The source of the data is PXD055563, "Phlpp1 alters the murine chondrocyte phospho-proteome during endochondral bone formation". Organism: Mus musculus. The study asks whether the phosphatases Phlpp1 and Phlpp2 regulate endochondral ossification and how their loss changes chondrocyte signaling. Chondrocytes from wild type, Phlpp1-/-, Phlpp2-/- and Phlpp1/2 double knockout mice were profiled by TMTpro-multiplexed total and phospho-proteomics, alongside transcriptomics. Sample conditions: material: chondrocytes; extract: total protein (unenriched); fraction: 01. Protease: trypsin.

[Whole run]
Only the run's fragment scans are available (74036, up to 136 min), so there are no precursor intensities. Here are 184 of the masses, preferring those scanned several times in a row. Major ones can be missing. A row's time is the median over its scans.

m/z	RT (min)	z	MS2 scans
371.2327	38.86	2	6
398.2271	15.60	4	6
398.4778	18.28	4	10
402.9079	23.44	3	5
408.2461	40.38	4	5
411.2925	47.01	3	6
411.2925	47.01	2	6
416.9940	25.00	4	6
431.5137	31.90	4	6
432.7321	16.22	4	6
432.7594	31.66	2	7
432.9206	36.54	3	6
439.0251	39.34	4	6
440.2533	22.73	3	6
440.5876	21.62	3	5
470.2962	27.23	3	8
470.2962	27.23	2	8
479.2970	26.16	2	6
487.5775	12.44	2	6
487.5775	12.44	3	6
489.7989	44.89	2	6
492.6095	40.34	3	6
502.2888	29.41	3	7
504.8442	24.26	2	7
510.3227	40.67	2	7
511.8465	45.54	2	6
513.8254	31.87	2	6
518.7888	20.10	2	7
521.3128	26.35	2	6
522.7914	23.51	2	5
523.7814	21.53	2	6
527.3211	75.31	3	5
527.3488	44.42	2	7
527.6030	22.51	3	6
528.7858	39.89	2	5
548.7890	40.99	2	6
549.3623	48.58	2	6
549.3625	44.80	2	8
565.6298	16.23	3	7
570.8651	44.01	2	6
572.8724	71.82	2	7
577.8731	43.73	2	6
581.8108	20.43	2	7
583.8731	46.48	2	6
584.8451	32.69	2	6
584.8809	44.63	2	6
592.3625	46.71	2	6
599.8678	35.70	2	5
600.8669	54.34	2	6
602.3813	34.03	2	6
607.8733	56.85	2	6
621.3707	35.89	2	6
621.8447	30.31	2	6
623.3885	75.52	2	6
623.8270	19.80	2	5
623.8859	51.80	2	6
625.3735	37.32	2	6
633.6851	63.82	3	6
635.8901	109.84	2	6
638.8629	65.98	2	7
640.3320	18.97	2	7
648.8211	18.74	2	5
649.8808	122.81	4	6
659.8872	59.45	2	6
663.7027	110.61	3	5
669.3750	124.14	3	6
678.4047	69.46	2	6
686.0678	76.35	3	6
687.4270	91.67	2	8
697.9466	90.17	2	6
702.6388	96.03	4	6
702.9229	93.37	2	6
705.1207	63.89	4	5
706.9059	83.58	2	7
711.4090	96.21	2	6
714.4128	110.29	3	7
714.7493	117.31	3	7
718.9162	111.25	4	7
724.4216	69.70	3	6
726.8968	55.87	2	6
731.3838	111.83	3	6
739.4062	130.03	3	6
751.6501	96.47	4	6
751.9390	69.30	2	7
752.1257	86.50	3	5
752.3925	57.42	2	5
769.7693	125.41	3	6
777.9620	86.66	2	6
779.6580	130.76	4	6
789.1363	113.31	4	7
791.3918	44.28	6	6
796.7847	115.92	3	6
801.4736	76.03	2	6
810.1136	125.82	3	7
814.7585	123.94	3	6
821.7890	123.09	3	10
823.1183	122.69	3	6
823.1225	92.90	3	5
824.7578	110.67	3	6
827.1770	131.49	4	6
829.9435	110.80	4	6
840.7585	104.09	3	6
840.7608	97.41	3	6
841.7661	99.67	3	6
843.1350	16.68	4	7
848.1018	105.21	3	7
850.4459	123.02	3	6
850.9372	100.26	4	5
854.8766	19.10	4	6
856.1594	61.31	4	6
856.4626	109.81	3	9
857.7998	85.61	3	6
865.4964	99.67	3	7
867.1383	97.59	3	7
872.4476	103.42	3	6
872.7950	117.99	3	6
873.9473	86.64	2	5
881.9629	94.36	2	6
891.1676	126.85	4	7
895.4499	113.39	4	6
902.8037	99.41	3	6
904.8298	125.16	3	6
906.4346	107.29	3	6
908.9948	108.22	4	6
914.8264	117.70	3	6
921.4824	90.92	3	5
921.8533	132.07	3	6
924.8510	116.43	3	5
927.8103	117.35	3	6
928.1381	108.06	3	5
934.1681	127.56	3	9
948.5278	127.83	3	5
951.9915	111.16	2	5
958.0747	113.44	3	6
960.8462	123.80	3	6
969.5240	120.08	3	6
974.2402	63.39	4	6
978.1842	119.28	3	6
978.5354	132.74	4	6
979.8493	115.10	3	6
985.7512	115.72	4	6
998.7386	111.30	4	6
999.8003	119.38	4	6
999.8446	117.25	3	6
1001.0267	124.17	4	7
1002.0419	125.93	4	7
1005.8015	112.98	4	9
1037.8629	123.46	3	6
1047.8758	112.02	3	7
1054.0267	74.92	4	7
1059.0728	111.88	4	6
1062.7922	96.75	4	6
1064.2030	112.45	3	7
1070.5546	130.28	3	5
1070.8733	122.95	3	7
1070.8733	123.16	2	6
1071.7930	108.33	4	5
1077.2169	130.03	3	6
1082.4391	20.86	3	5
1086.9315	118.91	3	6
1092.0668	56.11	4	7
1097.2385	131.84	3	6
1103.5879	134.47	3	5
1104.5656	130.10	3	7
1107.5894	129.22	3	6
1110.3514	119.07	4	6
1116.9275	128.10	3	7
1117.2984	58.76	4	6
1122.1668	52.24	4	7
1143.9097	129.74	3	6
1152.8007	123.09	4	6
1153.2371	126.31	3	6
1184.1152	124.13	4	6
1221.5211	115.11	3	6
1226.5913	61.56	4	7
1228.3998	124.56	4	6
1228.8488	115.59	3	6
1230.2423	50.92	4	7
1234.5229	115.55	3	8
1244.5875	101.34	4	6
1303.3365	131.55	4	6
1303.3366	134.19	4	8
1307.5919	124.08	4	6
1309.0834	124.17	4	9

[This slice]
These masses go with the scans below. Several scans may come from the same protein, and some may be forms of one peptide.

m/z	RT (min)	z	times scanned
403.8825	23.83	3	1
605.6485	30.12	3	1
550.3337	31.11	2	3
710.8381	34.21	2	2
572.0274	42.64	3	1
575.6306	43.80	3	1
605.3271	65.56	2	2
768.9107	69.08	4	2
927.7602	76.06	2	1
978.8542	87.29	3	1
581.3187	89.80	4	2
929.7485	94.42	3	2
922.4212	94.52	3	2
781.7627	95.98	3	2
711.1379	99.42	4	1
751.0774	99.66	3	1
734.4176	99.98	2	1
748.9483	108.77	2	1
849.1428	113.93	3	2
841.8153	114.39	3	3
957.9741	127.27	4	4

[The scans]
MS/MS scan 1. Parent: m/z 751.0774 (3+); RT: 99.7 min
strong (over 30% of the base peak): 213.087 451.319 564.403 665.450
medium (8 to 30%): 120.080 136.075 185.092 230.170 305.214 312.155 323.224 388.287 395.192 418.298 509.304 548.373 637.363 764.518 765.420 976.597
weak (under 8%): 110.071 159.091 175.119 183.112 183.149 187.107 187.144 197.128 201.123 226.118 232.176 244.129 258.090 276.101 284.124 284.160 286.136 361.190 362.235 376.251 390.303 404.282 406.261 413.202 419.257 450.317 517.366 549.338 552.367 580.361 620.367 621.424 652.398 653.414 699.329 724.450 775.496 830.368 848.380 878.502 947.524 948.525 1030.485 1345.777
Assignments: 451.319 is y1, 564.403 is y2, 665.450 is y3, 305.214 is whole tag, 976.597 is y6, 312.155 is internal PDV, 764.518 is y4, 637.363 is y10-NH3++, 258.090 is b3-H2O, 413.202 is internal PDVT, 830.368 is b9-H2O, 1030.485 is b11-H2O, 848.380 is b9, 244.129 is internal SVG, 284.124 is internal APD, 226.118 is internal GAP, 276.101 is b3
Shortlist:
#1 MSGIDATTALSVGAPDVTLK(tmtpro)	fairly confident
Source protein: AHNAK nucleoprotein (Ahnak, E9Q616)

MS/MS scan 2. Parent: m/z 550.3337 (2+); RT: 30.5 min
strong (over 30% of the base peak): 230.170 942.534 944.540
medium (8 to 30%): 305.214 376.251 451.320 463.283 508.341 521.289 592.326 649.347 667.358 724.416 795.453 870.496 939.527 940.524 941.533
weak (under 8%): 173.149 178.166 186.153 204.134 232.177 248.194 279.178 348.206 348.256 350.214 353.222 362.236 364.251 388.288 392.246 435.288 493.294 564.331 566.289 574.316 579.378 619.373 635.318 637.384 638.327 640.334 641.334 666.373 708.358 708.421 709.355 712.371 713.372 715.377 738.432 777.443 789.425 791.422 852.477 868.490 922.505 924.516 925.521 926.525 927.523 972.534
Assignments: no assignments
Shortlist: unidentified

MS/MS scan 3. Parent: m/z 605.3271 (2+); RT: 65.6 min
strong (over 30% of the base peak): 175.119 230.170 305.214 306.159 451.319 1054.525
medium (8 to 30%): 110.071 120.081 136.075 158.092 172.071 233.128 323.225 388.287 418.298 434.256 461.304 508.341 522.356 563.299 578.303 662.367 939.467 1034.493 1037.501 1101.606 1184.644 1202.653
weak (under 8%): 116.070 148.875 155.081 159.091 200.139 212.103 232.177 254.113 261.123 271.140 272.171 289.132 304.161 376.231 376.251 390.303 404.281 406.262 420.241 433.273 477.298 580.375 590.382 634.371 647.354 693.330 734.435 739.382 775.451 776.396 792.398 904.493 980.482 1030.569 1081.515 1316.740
Assignments: 306.159 is y2, 175.119 is y1, 305.214 is whole tag, 662.367 is b3, 563.299 is b2, 434.256 is b1, 158.092 is y1-NH3, 904.493 is b5, 775.451 is b4, 647.354 is y5, 776.396 is y6, 289.132 is y2-NH3, 406.262 is a1, 634.371 is a3
Shortlist:
#1 (tmtpro)-EEVLEMR	confident
Source protein: Transforming acidic coiled-coil-containing protein 1 (Tacc1, Q6Y685)

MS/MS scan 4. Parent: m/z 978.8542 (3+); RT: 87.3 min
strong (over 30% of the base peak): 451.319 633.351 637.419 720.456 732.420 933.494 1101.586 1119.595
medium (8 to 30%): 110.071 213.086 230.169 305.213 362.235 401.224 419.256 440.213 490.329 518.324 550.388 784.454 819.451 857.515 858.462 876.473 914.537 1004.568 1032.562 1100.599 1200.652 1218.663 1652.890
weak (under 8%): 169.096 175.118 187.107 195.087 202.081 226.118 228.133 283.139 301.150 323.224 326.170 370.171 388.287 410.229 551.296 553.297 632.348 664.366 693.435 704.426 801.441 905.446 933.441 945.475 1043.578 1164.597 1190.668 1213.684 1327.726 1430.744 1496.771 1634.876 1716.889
Assignments: 633.351 is b4, 933.494 is b8, 732.420 is b5, 451.319 is y1, 1119.595 is b10, 1101.586 is b10-H2O, 720.456 is y4-CH4SO, 637.419 is y3, 819.451 is b6, 1032.562 is b9, 1652.890 is y13-CH4SO, 213.086 is internal PD, 1200.652 is b11-H2O, 1218.663 is b11, 518.324 is b3, 858.462 is b7-H2O, 914.537 is y6-CH4SO, 876.473 is b7, 550.388 is y2, 1100.599 is y8-CH4SO, 440.213 is internal PDIN, 305.213 is whole tag, 110.071 is immonium H, 419.256 is b2, 362.235 is b1, 1004.568 is a9, 784.454 is y4, 857.515 is y5-CH4SO, 490.329 is a3, 1190.668 is a11, 326.170 is internal PDI, 1164.597 is y8, 1430.744 is b13, 1716.889 is y13, 1327.726 is y10-CH4SO, 195.087 is internal GH, 301.150 is internal VSGG, 228.133 is internal IN, 704.426 is a5, 1213.684 is y9-CH4SO, 553.297 is internal PDINL, 801.441 is b6-H2O, 169.096 is internal VS-H2O, 202.081 is internal SGG, 1043.578 is y7-CH4SO, 187.107 is internal VS
Shortlist:
#1 (tmtpro)-GGVDVSGGVSVPDINLGEGHM(ox)SVK(tmtpro)	confident
Source protein: AHNAK nucleoprotein (Ahnak, E9Q616)

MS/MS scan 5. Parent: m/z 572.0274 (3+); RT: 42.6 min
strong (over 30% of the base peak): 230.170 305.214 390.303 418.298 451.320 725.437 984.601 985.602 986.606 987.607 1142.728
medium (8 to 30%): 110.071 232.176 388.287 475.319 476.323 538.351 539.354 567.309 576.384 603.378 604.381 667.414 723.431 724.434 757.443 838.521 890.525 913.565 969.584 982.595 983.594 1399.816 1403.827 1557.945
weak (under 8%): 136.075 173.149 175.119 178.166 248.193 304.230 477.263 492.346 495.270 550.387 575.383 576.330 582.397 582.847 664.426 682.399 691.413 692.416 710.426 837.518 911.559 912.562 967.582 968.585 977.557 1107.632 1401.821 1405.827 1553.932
Assignments: 305.214 is whole tag, 451.320 is y1, 890.525 is y5, 977.557 is y6, 582.847 is b5++, 664.426 is y3, 550.387 is y2
Shortlist:
#1 (tmtpro)-K(tmtpro)SPENVK(tmtpro)	fairly confident
Source protein: U3 small nucleolar RNA-associated protein NOL7 (Nol7, Q9D7Z3)

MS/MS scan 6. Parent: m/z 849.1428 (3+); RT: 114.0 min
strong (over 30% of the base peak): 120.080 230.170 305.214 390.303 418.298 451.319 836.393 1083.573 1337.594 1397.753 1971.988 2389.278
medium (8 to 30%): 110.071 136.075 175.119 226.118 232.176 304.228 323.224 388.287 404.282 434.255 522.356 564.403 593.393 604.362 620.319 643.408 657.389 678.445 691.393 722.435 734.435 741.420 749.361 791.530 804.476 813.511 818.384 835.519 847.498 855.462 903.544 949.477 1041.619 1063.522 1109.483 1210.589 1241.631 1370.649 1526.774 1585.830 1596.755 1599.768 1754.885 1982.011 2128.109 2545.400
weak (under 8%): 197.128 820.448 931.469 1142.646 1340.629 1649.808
Assignments: 418.298 is b1, 451.319 is y1, 305.214 is whole tag, 390.303 is a1, 1397.753 is y10, 120.080 is immonium F, 1754.885 is b14, 2128.109 is y17, 2545.400 is parent, 643.408 is b3, 564.403 is y2, 1585.830 is y12, 791.530 is y4, 847.498 is b5, 678.445 is y3, 1982.011 is b16, 1041.619 is y6
Shortlist:
#1 (tmtpro)-LPQFGISTPGSDLDINIK(tmtpro) with a sodium ion in place of a proton (+21.982 Da); the site is not settled	fairly confident
Source protein: AHNAK nucleoprotein (Ahnak, E9Q616)

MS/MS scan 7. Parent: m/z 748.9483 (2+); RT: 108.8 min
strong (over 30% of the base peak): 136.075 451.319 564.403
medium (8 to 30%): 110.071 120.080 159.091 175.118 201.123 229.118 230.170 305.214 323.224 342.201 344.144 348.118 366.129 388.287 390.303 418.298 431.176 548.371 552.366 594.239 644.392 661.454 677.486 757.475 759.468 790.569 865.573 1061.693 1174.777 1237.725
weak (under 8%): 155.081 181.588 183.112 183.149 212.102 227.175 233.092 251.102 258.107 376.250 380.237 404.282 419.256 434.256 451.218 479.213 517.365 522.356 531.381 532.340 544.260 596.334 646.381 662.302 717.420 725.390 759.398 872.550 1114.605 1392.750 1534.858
Assignments: 451.319 is y1, 136.075 is immonium Y, 564.403 is y2, 677.486 is y3, 305.214 is whole tag, 790.569 is y4, 366.129 is b3, 594.239 is b5, 431.176 is internal SDID, 348.118 is b3-H2O, 344.144 is internal DID, 342.201 is internal IDI, 251.102 is b2, 451.218 is a4, 479.213 is b4, 233.092 is b2-H2O
Shortlist:
#1 YSDIDIILLK(tmtpro)	confident
Source protein: Transportin-1 (Tnpo1, Q8BFY9)

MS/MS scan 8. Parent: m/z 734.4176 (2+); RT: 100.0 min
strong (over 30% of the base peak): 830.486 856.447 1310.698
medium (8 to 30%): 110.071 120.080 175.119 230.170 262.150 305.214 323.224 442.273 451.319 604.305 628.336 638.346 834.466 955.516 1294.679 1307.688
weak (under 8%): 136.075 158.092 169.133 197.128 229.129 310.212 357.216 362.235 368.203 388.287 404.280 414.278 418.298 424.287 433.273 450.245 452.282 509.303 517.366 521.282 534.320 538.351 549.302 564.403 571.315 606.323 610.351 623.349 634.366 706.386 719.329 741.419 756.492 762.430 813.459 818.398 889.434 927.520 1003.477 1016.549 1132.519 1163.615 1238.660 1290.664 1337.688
Assignments: 830.486 is y8, 175.119 is y1, 638.346 is b3, 305.214 is whole tag, 120.080 is immonium F, 834.466 is b5, 1016.549 is y10, 452.282 is b1, 158.092 is y1-NH3, 521.282 is y5, 450.245 is y4, 424.287 is a1, 310.212 is internal PVL, 509.303 is b2, 813.459 is y8-NH3, 610.351 is a3, 229.129 is y2-NH3, 634.366 is y6
Shortlist:
#1 (tmtpro)-FGEPVLAGFAR	confident
Source protein: Phosphoribosylformylglycinamidine synthase (Pfas, Q5SUR0)

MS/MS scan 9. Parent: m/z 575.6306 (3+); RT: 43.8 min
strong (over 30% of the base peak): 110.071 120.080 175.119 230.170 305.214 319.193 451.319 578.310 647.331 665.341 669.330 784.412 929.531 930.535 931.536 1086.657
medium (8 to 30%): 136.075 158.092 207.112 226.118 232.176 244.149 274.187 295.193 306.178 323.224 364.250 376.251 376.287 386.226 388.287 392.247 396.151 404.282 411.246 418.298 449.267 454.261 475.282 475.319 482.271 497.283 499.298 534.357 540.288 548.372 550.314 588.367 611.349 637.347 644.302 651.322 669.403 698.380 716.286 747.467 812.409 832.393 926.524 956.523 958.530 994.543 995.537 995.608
Assignments: 451.319 is y1, 120.080 is immonium F, 665.341 is b4, 305.214 is whole tag, 647.331 is b4-H2O, 578.310 is b3, 784.412 is a5, 392.247 is b1, 812.409 is b5, 611.349 is y2, 364.250 is a1, 637.347 is a4, 550.314 is a3, 698.380 is y3, 449.267 is b2, 306.178 is y2++
Shortlist:
#1 (tmtpro)-SGESFQSSC(cam)K(tmtpro)	confident
Source protein: CCN family member 2 (Ccn2, P29268)

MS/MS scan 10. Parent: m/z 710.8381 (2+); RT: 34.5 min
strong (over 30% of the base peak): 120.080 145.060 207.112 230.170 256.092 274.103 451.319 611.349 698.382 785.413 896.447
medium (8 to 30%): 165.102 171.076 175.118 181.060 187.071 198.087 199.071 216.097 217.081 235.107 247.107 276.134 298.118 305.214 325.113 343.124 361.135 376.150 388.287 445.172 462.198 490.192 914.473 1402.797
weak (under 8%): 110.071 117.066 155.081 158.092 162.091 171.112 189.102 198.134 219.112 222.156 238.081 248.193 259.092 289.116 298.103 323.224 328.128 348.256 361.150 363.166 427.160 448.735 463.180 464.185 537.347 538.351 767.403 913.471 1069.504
Compared with scan 9, the neutral mass is about 304.21 Da lighter. Shared peaks include scan 9's y1, y2 and y3. Moved by the same mass: scan 9's b2 to 145.060, b3 to 274.103, b4 to 361.135.
Assignments: 785.413 is y4, 451.319 is y1, 611.349 is y2, 698.382 is y3, 120.080 is immonium F, 274.103 is b3, 207.112 is internal SF-CO, 145.060 is b2, 256.092 is b3-H2O, 896.447 is y5-NH3, 305.214 is whole tag, 199.071 is internal ES-H2O, 343.124 is b4-H2O, 217.081 is internal ES, 276.134 is internal FQ, 361.135 is b4, 187.071 is internal GE, 235.107 is internal SF, 216.097 is internal QS, 198.087 is internal QS-H2O, 490.192 is b5-H2O, 767.403 is y4-H2O, 913.471 is y5, 363.166 is internal SFQ, 117.066 is a2
Shortlist:
#1 SGESFQSSC(cam)K(tmtpro)	confident
Source protein: CCN family member 2 (Ccn2, P29268)

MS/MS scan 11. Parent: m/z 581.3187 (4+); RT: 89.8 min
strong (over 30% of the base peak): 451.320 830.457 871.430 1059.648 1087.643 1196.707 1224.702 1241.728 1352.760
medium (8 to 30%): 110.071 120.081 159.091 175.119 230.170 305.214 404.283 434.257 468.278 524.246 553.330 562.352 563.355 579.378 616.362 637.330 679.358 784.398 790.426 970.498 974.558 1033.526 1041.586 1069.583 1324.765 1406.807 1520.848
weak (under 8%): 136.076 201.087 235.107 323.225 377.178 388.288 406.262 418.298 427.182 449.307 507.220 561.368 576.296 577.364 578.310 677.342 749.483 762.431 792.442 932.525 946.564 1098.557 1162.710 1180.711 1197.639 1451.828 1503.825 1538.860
Assignments: 1224.702 is b8, 1087.643 is b7, 871.430 is y7, 1352.760 is b9, 1059.648 is a7, 1196.707 is a8, 110.071 is immonium H, 524.246 is y4, 970.498 is y8, 637.330 is y5, 175.119 is y1, 1520.848 is b11-H2O, 784.398 is y6, 974.558 is b6, 120.081 is immonium F, 1324.765 is a9, 305.214 is whole tag, 1538.860 is b11, 377.178 is y3, 1451.828 is b10, 235.107 is internal SF, 1098.557 is y9, 507.220 is y4-NH3, 946.564 is a6
Shortlist:
#1 (tmtpro)-SLRPESLHQVSFLFSDR	confident
Source protein: Catalase (Cat, P24270)

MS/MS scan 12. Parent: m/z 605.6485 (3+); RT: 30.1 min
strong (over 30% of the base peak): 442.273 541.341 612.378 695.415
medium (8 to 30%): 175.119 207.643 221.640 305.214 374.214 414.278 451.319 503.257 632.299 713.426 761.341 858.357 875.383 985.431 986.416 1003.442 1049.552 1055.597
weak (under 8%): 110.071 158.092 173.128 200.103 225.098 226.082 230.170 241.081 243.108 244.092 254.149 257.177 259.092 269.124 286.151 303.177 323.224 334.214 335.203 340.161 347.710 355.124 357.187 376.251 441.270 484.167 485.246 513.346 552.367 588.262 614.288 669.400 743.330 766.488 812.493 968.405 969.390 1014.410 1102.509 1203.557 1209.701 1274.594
Assignments: 442.273 is b1, 695.415 is b4-H2O, 541.341 is b2, 612.378 is b3, 875.383 is y7, 221.640 is b1++, 986.416 is y8-NH3, 1003.442 is y8, 175.119 is y1, 414.278 is a1, 713.426 is b4, 632.299 is y5, 374.214 is y3, 503.257 is y4, 761.341 is y6, 305.214 is whole tag, 985.431 is y8-H2O, 858.357 is y7-NH3, 1102.509 is y9, 286.151 is y2-NH3, 1203.557 is y10, 110.071 is immonium H, 743.330 is y6-H2O, 614.288 is y5-H2O, 158.092 is y1-NH3, 226.082 is internal NE-H2O, 513.346 is a2, 244.092 is internal NE, 1274.594 is y11, 303.177 is y2, 243.108 is internal QN, 259.092 is internal EE, 241.081 is internal EE-H2O, 357.187 is y3-NH3, 200.103 is internal AQ, 485.246 is y4-H2O, 812.493 is b5
Shortlist:
#1 (tmtpro)-HVATVQNEEEAQR	confident
Source protein: Uncharacterized protein C1orf21 homolog (Q8K207)

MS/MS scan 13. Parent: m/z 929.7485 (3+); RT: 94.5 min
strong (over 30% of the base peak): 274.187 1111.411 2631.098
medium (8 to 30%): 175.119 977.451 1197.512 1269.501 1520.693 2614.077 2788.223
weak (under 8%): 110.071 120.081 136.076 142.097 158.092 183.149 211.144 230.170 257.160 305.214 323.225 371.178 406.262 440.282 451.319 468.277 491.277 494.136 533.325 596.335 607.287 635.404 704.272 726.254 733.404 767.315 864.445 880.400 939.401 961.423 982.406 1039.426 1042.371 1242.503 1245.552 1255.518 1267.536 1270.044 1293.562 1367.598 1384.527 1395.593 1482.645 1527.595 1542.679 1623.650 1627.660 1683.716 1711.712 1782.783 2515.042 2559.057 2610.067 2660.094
Assignments: 274.187 is y2, 175.119 is y1, 1520.693 is y14, 977.451 is y8, 305.214 is whole tag, 257.160 is y2-NH3, 468.277 is b1, 1683.716 is a12, 1711.712 is b12, 158.092 is y1-NH3, 1267.536 is b7, 440.282 is a1, 596.335 is b2, 136.076 is immonium Y, 704.272 is internal PLC(cam)SMD, 1395.593 is b9, 183.149 is internal PL-CO, 1367.598 is a9, 767.315 is y6, 494.136 is internal C(cam)SMD, 1293.562 is y11, 211.144 is internal PL, 880.400 is y7, 607.287 is y5
Shortlist:
#1 (tmtpro)-YQC(cam)TC(cam)LDGAVGC(cam)VPLC(cam)SMDVR and a sodium ion in place of a proton (+21.982 Da), position not fixed by the fragments	fairly confident
Source protein: CCN family member 2 (Ccn2, P29268)

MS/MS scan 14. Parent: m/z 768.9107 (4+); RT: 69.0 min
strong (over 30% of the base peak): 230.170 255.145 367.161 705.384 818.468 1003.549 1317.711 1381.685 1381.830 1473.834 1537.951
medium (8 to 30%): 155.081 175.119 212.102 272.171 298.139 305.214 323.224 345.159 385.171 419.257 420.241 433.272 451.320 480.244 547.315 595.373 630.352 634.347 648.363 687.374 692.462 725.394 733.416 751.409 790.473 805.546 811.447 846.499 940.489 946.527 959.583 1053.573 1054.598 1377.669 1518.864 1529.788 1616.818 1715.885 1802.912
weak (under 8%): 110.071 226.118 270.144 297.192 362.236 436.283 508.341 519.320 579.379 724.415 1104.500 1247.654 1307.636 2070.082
Assignments: 705.384 is b5, 818.468 is b6, 1003.549 is b8, 451.320 is y1, 630.352 is b4-H2O, 547.315 is b3, 687.374 is b5-H2O, 946.527 is b7, 1616.818 is y13, 811.447 is y5, 305.214 is whole tag, 1529.788 is y12, 940.489 is y6, 790.473 is a6, 648.363 is b4, 595.373 is y3, 1053.573 is y7, 212.102 is internal GPG, 419.257 is b2, 1802.912 is y15, 1715.885 is y14, 508.341 is y2, 1247.654 is y9, 110.071 is immonium H, 2070.082 is y18, 362.236 is b1, 724.415 is y4, 519.320 is a3
Shortlist:
#1 (tmtpro)-GGQTGLQGPGLSVSGPQGHLESESGK(tmtpro)	confident
Source protein: AHNAK nucleoprotein (Ahnak, E9Q616)

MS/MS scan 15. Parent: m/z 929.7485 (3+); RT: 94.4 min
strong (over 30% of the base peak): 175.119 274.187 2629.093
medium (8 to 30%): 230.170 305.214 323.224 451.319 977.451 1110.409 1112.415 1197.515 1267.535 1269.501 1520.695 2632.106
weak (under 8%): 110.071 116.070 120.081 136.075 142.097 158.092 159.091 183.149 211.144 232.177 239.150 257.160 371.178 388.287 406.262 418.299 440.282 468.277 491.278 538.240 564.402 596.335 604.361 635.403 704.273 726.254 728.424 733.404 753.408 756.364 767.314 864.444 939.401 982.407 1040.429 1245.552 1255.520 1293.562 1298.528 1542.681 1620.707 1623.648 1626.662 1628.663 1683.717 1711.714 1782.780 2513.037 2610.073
The same precursor as scan 13 and at about the same time. Shared peaks include scan 13's b7, b12, y1, y2, y6, y8, y11 and y14.
Assignments: 274.187 is y2, 175.119 is y1, 1520.695 is y14, 977.451 is y8, 305.214 is whole tag, 1267.535 is b7, 468.277 is b1, 1711.714 is b12, 158.092 is y1-NH3, 1683.717 is a12, 136.075 is immonium Y, 257.160 is y2-NH3, 440.282 is a1, 1293.562 is y11, 596.335 is b2, 183.149 is internal PL-CO, 704.273 is internal PLC(cam)SMD, 767.314 is y6, 211.144 is internal PL, 756.364 is b3
Shortlist:
#1 (tmtpro)-YQC(cam)TC(cam)LDGAVGC(cam)VPLC(cam)SMDVR + a sodium ion in place of a proton (+21.982 Da) (site open)	fairly confident
Source protein: CCN family member 2 (Ccn2, P29268)

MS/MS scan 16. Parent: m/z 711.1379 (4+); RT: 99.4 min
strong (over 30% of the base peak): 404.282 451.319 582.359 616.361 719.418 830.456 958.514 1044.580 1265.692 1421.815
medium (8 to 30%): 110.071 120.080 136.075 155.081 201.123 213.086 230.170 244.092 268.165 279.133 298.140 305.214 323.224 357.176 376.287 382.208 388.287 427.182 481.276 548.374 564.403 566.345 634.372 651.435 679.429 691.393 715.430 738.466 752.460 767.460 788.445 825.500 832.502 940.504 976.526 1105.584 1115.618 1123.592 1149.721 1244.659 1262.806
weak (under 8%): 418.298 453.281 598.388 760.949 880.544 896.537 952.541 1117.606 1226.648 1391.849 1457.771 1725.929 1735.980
Assignments: 451.319 is y1, 404.282 is b1, 830.456 is b5, 1044.580 is y6, 616.361 is b3, 719.418 is y3, 582.359 is y2, 305.214 is whole tag, 1244.659 is y8, 832.502 is y4, 427.182 is internal PDVD, 110.071 is immonium H, 376.287 is a1, 715.430 is b4, 1115.618 is y7, 155.081 is internal PG, 382.208 is internal PGIN, 201.123 is internal IS, 213.086 is internal PD, 298.140 is internal EAP, 481.276 is internal PGINV, 268.165 is internal PGI, 1457.771 is y10, 1226.648 is y8-H2O, 1117.606 is b8
Shortlist:
#1 (tmtpro)-VPDVDISSPGINVEAPDIHMK(tmtpro)	confident
Source protein: AHNAK nucleoprotein (Ahnak, E9Q616)

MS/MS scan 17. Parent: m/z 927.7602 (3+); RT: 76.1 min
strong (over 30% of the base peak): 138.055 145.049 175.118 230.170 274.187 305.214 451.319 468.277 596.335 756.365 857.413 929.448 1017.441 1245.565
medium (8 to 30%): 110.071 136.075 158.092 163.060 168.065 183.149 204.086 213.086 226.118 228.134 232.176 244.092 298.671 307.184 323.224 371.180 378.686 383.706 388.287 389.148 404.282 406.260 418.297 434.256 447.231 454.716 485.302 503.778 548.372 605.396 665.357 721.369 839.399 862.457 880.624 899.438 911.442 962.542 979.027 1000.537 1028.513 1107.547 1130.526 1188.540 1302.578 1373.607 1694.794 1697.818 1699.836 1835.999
Relative to scan 13, this peptide measures about 5.96 Da lighter. Recurring here: scan 13's b1, b2, y1 and y2.
Assignments: 274.187 is y2, 929.448 is y8-CH4SO, 1245.565 is y11-CH4SO, 596.335 is b2, 305.214 is whole tag, 175.118 is y1, 468.277 is b1, 1017.441 is b5, 857.413 is b4, 756.365 is b3, 389.148 is internal C(cam)LD, 136.075 is immonium Y, 1373.607 is b9, 839.399 is b4-H2O, 1130.526 is b6, 1188.540 is y10-CH4SO, 1028.513 is y9-CH4SO, 244.092 is internal DGA, 158.092 is y1-NH3, 1302.578 is b8, 228.134 is internal GAV
Shortlist:
#1 (tmtpro)-YQC(cam)TC(cam)LDGAVGC(cam)VPLC(cam)SM(ox)DVR	leaning
#2 (tmtpro)-YQC(cam)TC(cam)LDGAVGC(cam)VP(ox)LC(cam)SMDVR	doubtful
Positional isomers that this scan does not fully resolve.
Source protein: CCN family member 2 (Ccn2, P29268)

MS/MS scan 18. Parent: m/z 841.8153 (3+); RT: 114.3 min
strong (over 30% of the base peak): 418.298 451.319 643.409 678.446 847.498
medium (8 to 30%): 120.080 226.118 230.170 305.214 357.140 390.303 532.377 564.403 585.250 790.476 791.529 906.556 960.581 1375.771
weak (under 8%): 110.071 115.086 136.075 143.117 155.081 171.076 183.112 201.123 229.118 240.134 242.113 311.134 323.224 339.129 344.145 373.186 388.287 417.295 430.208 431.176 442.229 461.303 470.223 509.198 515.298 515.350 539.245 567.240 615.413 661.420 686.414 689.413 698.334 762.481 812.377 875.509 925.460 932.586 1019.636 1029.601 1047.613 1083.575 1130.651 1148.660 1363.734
Compared with scan 6, this peptide measures about 21.98 Da lighter. Recurring here: scan 6's b1, b3, b5, y1, y2, y3 and y4. Moved by the same mass: scan 6's y6 to 1019.636, y10 to 1375.771.
Assignments: 418.298 is b1, 643.409 is b3, 451.319 is y1, 847.498 is b5, 678.446 is y3, 585.250 is internal PGSDLD, 120.080 is immonium F, 357.140 is internal PGSD, 564.403 is y2, 790.476 is b4, 390.303 is a1, 305.214 is whole tag, 960.581 is b6, 1375.771 is y10, 791.529 is y4, 906.556 is y5, 226.118 is internal PQ, 1130.651 is b8-H2O, 470.223 is internal PGSDL, 1047.613 is b7, 1029.601 is b7-H2O, 1019.636 is y6, 615.413 is a3, 932.586 is a6, 155.081 is internal PG, 762.481 is a4, 430.208 is internal PQFG, 1148.660 is b8, 242.113 is internal PGS, 201.123 is internal IS, 344.145 is internal DLD, 183.112 is internal IS-H2O, 661.420 is y3-NH3, 515.350 is b2, 229.118 is internal DL, 431.176 is internal SDLD, 373.186 is internal PQF
Shortlist:
#1 (tmtpro)-LPQFGISTPGSDLDINIK(tmtpro)	confident
Source protein: AHNAK nucleoprotein (Ahnak, E9Q616)

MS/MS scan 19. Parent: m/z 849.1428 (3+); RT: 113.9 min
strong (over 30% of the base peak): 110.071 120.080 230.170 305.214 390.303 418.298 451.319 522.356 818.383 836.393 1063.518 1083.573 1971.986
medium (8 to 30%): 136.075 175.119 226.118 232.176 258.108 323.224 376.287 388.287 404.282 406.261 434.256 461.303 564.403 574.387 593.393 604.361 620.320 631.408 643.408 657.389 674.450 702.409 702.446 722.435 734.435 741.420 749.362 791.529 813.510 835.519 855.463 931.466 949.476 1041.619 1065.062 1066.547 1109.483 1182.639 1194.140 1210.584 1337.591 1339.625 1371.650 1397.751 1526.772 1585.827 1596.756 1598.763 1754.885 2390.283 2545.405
Assignments: 451.319 is y1, 418.298 is b1, 305.214 is whole tag, 390.303 is a1, 120.080 is immonium F, 1754.885 is b14, 1397.751 is y10, 2545.405 is parent, 564.403 is y2, 643.408 is b3, 1585.827 is y12, 1041.619 is y6, 791.529 is y4
Shortlist:
#1 (tmtpro)-LPQFGISTPGSDLDINIK(tmtpro) and a sodium ion in place of a proton (+21.982 Da), position not fixed by the fragments	tentative
Source protein: AHNAK nucleoprotein (Ahnak, E9Q616), if the peptide is right

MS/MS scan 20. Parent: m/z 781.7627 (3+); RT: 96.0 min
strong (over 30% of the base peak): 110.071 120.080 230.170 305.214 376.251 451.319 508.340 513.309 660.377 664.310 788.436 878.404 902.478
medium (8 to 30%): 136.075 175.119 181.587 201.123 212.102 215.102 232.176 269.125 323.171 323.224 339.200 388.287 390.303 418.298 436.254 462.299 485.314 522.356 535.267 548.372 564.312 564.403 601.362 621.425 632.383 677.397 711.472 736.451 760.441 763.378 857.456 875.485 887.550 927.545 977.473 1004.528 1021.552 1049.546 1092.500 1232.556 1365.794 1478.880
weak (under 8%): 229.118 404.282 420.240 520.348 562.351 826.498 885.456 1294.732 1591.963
Assignments: 451.319 is y1, 513.309 is b2, 902.478 is b5, 788.436 is b4, 305.214 is whole tag, 120.080 is immonium F, 660.377 is b3, 376.251 is b1, 110.071 is immonium H, 564.403 is y2, 1049.546 is b6, 269.125 is internal PNG, 1021.552 is a6, 711.472 is y3, 927.545 is y5, 632.383 is a3, 485.314 is a2, 212.102 is internal PN, 760.441 is a4, 201.123 is internal VT, 885.456 is b5-NH3, 1294.732 is y9, 826.498 is y4
Shortlist:
#1 (tmtpro)-AHFQNFPNGVTDFIK(tmtpro)	confident
Source protein: Transportin-1 (Tnpo1, Q8BFY9)

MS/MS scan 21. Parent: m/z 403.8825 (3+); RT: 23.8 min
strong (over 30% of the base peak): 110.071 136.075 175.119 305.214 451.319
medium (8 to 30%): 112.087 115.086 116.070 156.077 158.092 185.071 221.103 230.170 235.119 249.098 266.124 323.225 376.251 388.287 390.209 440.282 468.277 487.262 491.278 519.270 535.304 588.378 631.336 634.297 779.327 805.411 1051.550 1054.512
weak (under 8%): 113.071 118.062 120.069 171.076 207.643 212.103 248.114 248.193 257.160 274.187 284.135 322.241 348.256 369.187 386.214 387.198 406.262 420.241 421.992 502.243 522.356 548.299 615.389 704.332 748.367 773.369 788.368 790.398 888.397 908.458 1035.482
Assignments: 305.214 is whole tag, 175.119 is y1, 158.092 is y1-NH3, 519.270 is y4, 112.087 is immonium R-NH3, 634.297 is y5, 805.411 is b4, 502.243 is y4-NH3, 274.187 is y2, 420.241 is b1, 790.398 is y6, 257.160 is y2-NH3, 773.369 is y6-NH3, 212.103 is y5+++
Shortlist:
#1 (tmtpro)-DRDNMVR	confident
Source protein: Plasma membrane calcium-transporting ATPase 4 (Atp2b4, Q6Q477)

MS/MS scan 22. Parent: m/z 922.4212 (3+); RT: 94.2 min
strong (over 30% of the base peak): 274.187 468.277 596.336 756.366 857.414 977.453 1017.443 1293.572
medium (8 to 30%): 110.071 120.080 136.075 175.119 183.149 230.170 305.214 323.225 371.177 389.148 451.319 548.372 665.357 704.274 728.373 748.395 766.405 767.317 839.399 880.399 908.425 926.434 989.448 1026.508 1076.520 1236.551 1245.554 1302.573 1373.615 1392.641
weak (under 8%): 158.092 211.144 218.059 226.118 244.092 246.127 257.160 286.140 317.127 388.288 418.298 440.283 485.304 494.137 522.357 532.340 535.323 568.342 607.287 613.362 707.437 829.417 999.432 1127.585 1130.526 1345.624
Relative to scan 13, the neutral mass is about 21.98 Da lighter. Shared peaks include that scan's b2, y1, y2, y5, y6, y7, y8 and y11. Shifted by that mass: scan 13's b7 to 1245.554, b9 to 1373.615.
Assignments: 977.453 is y8, 274.187 is y2, 596.336 is b2, 1293.572 is y11, 1017.443 is b5, 468.277 is b1, 756.366 is b3, 857.414 is b4, 175.119 is y1, 305.214 is whole tag, 767.317 is y6, 371.177 is internal PLC(cam), 183.149 is internal PL-CO, 1392.641 is y12, 839.399 is b4-H2O, 136.075 is immonium Y, 1245.554 is b7, 1302.573 is b8, 1236.551 is y10, 1373.615 is b9, 989.448 is a5, 1076.520 is y9, 880.399 is y7, 704.274 is internal PLC(cam)SMD, 728.373 is a3, 389.148 is internal C(cam)LD, 1130.526 is b6, 211.144 is internal PL, 158.092 is y1-NH3, 317.127 is internal VGC(cam), 607.287 is y5, 440.283 is a1, 494.137 is internal C(cam)SMD, 1345.624 is a9, 218.059 is internal GC(cam), 568.342 is a2, 829.417 is a4, 257.160 is y2-NH3, 244.092 is internal DGA, 286.140 is internal LDG, 999.432 is b5-H2O
Shortlist:
#1 (tmtpro)-YQC(cam)TC(cam)LDGAVGC(cam)VPLC(cam)SMDVR	confident
Source protein: CCN family member 2 (Ccn2, P29268)

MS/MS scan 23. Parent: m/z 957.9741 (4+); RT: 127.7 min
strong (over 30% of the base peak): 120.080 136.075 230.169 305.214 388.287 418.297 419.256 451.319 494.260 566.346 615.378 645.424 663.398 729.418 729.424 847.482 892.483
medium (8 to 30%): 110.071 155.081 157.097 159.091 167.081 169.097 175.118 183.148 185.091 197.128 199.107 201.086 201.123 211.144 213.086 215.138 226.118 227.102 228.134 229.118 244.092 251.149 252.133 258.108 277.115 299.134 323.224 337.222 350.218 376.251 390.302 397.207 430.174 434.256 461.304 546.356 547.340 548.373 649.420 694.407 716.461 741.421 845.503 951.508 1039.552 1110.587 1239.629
Assignments: 451.319 is y1, 892.483 is b5, 419.256 is b1, 120.080 is immonium F, 663.398 is y3, 305.214 is whole tag, 136.075 is immonium Y, 615.378 is b3, 847.482 is y5, 729.424 is b4, 566.346 is y2, 494.260 is internal PPGIE, 1039.552 is b6, 185.091 is internal PS, 252.133 is internal PPG, 155.081 is internal PG, 167.081 is internal PS-H2O, 227.102 is internal EP, 299.134 is internal PSN, 229.118 is internal EV, 213.086 is internal DP, 1239.629 is b8, 197.128 is internal PV, 1110.587 is b7, 157.097 is internal PS-CO, 201.123 is internal EV-CO, 258.108 is internal EQ, 430.174 is internal PSNM, 199.107 is internal EP-CO, 397.207 is internal PGIE, 201.086 is internal AE
Shortlist:
#1 (tmtpro)-NPVNYFAEVEQMAFDPSNMPPGIEPSPDK(tmtpro)	fairly confident
Source protein: Catalase (Cat, P24270)

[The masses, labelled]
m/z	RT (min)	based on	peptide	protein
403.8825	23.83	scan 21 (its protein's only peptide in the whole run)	(tmtpro)-DRDNMVR	Atp2b4 (rests on one peptide)
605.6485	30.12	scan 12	(tmtpro)-HVATVQNEEEAQR	Uncharacterized protein C1orf21 homolog (Q8K207)
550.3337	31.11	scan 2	no label	-
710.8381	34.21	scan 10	SGESFQSSC(cam)K(tmtpro)	Ccn2
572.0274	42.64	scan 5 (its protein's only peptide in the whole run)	(tmtpro)-K(tmtpro)SPENVK(tmtpro)	Nol7 (rests on one peptide)
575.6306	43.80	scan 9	(tmtpro)-SGESFQSSC(cam)K(tmtpro)	Ccn2
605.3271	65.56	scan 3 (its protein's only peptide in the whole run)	(tmtpro)-EEVLEMR	Tacc1 (rests on one peptide)
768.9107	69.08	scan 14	(tmtpro)-GGQTGLQGPGLSVSGPQGHLESESGK(tmtpro)	Ahnak
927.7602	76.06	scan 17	(tmtpro)-YQC(cam)TC(cam)LDGAVGC(cam)VPLC(cam)SM(ox)DVR (site uncertain)	Ccn2
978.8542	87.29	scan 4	(tmtpro)-GGVDVSGGVSVPDINLGEGHM(ox)SVK(tmtpro)	Ahnak
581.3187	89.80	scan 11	(tmtpro)-SLRPESLHQVSFLFSDR	Cat
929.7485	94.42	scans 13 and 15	(tmtpro)-YQC(cam)TC(cam)LDGAVGC(cam)VPLC(cam)SMDVR + a sodium ion in place of a proton (+21.982 Da) (site open)	Ccn2
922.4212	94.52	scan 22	(tmtpro)-YQC(cam)TC(cam)LDGAVGC(cam)VPLC(cam)SMDVR	Ccn2
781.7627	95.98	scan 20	(tmtpro)-AHFQNFPNGVTDFIK(tmtpro)	Tnpo1
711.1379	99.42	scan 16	(tmtpro)-VPDVDISSPGINVEAPDIHMK(tmtpro)	Ahnak
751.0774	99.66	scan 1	MSGIDATTALSVGAPDVTLK(tmtpro)	Ahnak
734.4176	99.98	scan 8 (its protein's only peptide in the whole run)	(tmtpro)-FGEPVLAGFAR	Pfas (rests on one peptide)
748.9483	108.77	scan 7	YSDIDIILLK(tmtpro)	Tnpo1
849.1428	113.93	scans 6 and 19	(tmtpro)-LPQFGISTPGSDLDINIK(tmtpro) with a sodium ion in place of a proton (+21.982 Da) (unlocalised)	Ahnak
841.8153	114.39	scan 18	(tmtpro)-LPQFGISTPGSDLDINIK(tmtpro)	Ahnak
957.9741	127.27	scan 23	(tmtpro)-NPVNYFAEVEQMAFDPSNMPPGIEPSPDK(tmtpro)	Cat

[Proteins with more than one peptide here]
- Scans 1, 4, 6, 14, 16 and 18: 5 peptides of AHNAK nucleoprotein (Ahnak, E9Q616). These scans cover residues 4899-4919, 5127-5146, 5188-5205, 5341-5364 and 5403-5428 of its 5656 residues. Scan 19 may belong here too.
- Scans 7 and 20: 2 peptides of Transportin-1 (Tnpo1, Q8BFY9). These scans cover residues 86-100 and 318-327 of its 898 residues.
- Scans 9, 10, 13, 15, 17 and 22: 2 peptides of CCN family member 2 (Ccn2, P29268). These scans cover residues 111-141 of its 348 residues.
- Scans 11 and 23: 2 peptides of Catalase (Cat, P24270). These scans cover residues 187-203 and 321-349 of its 527 residues.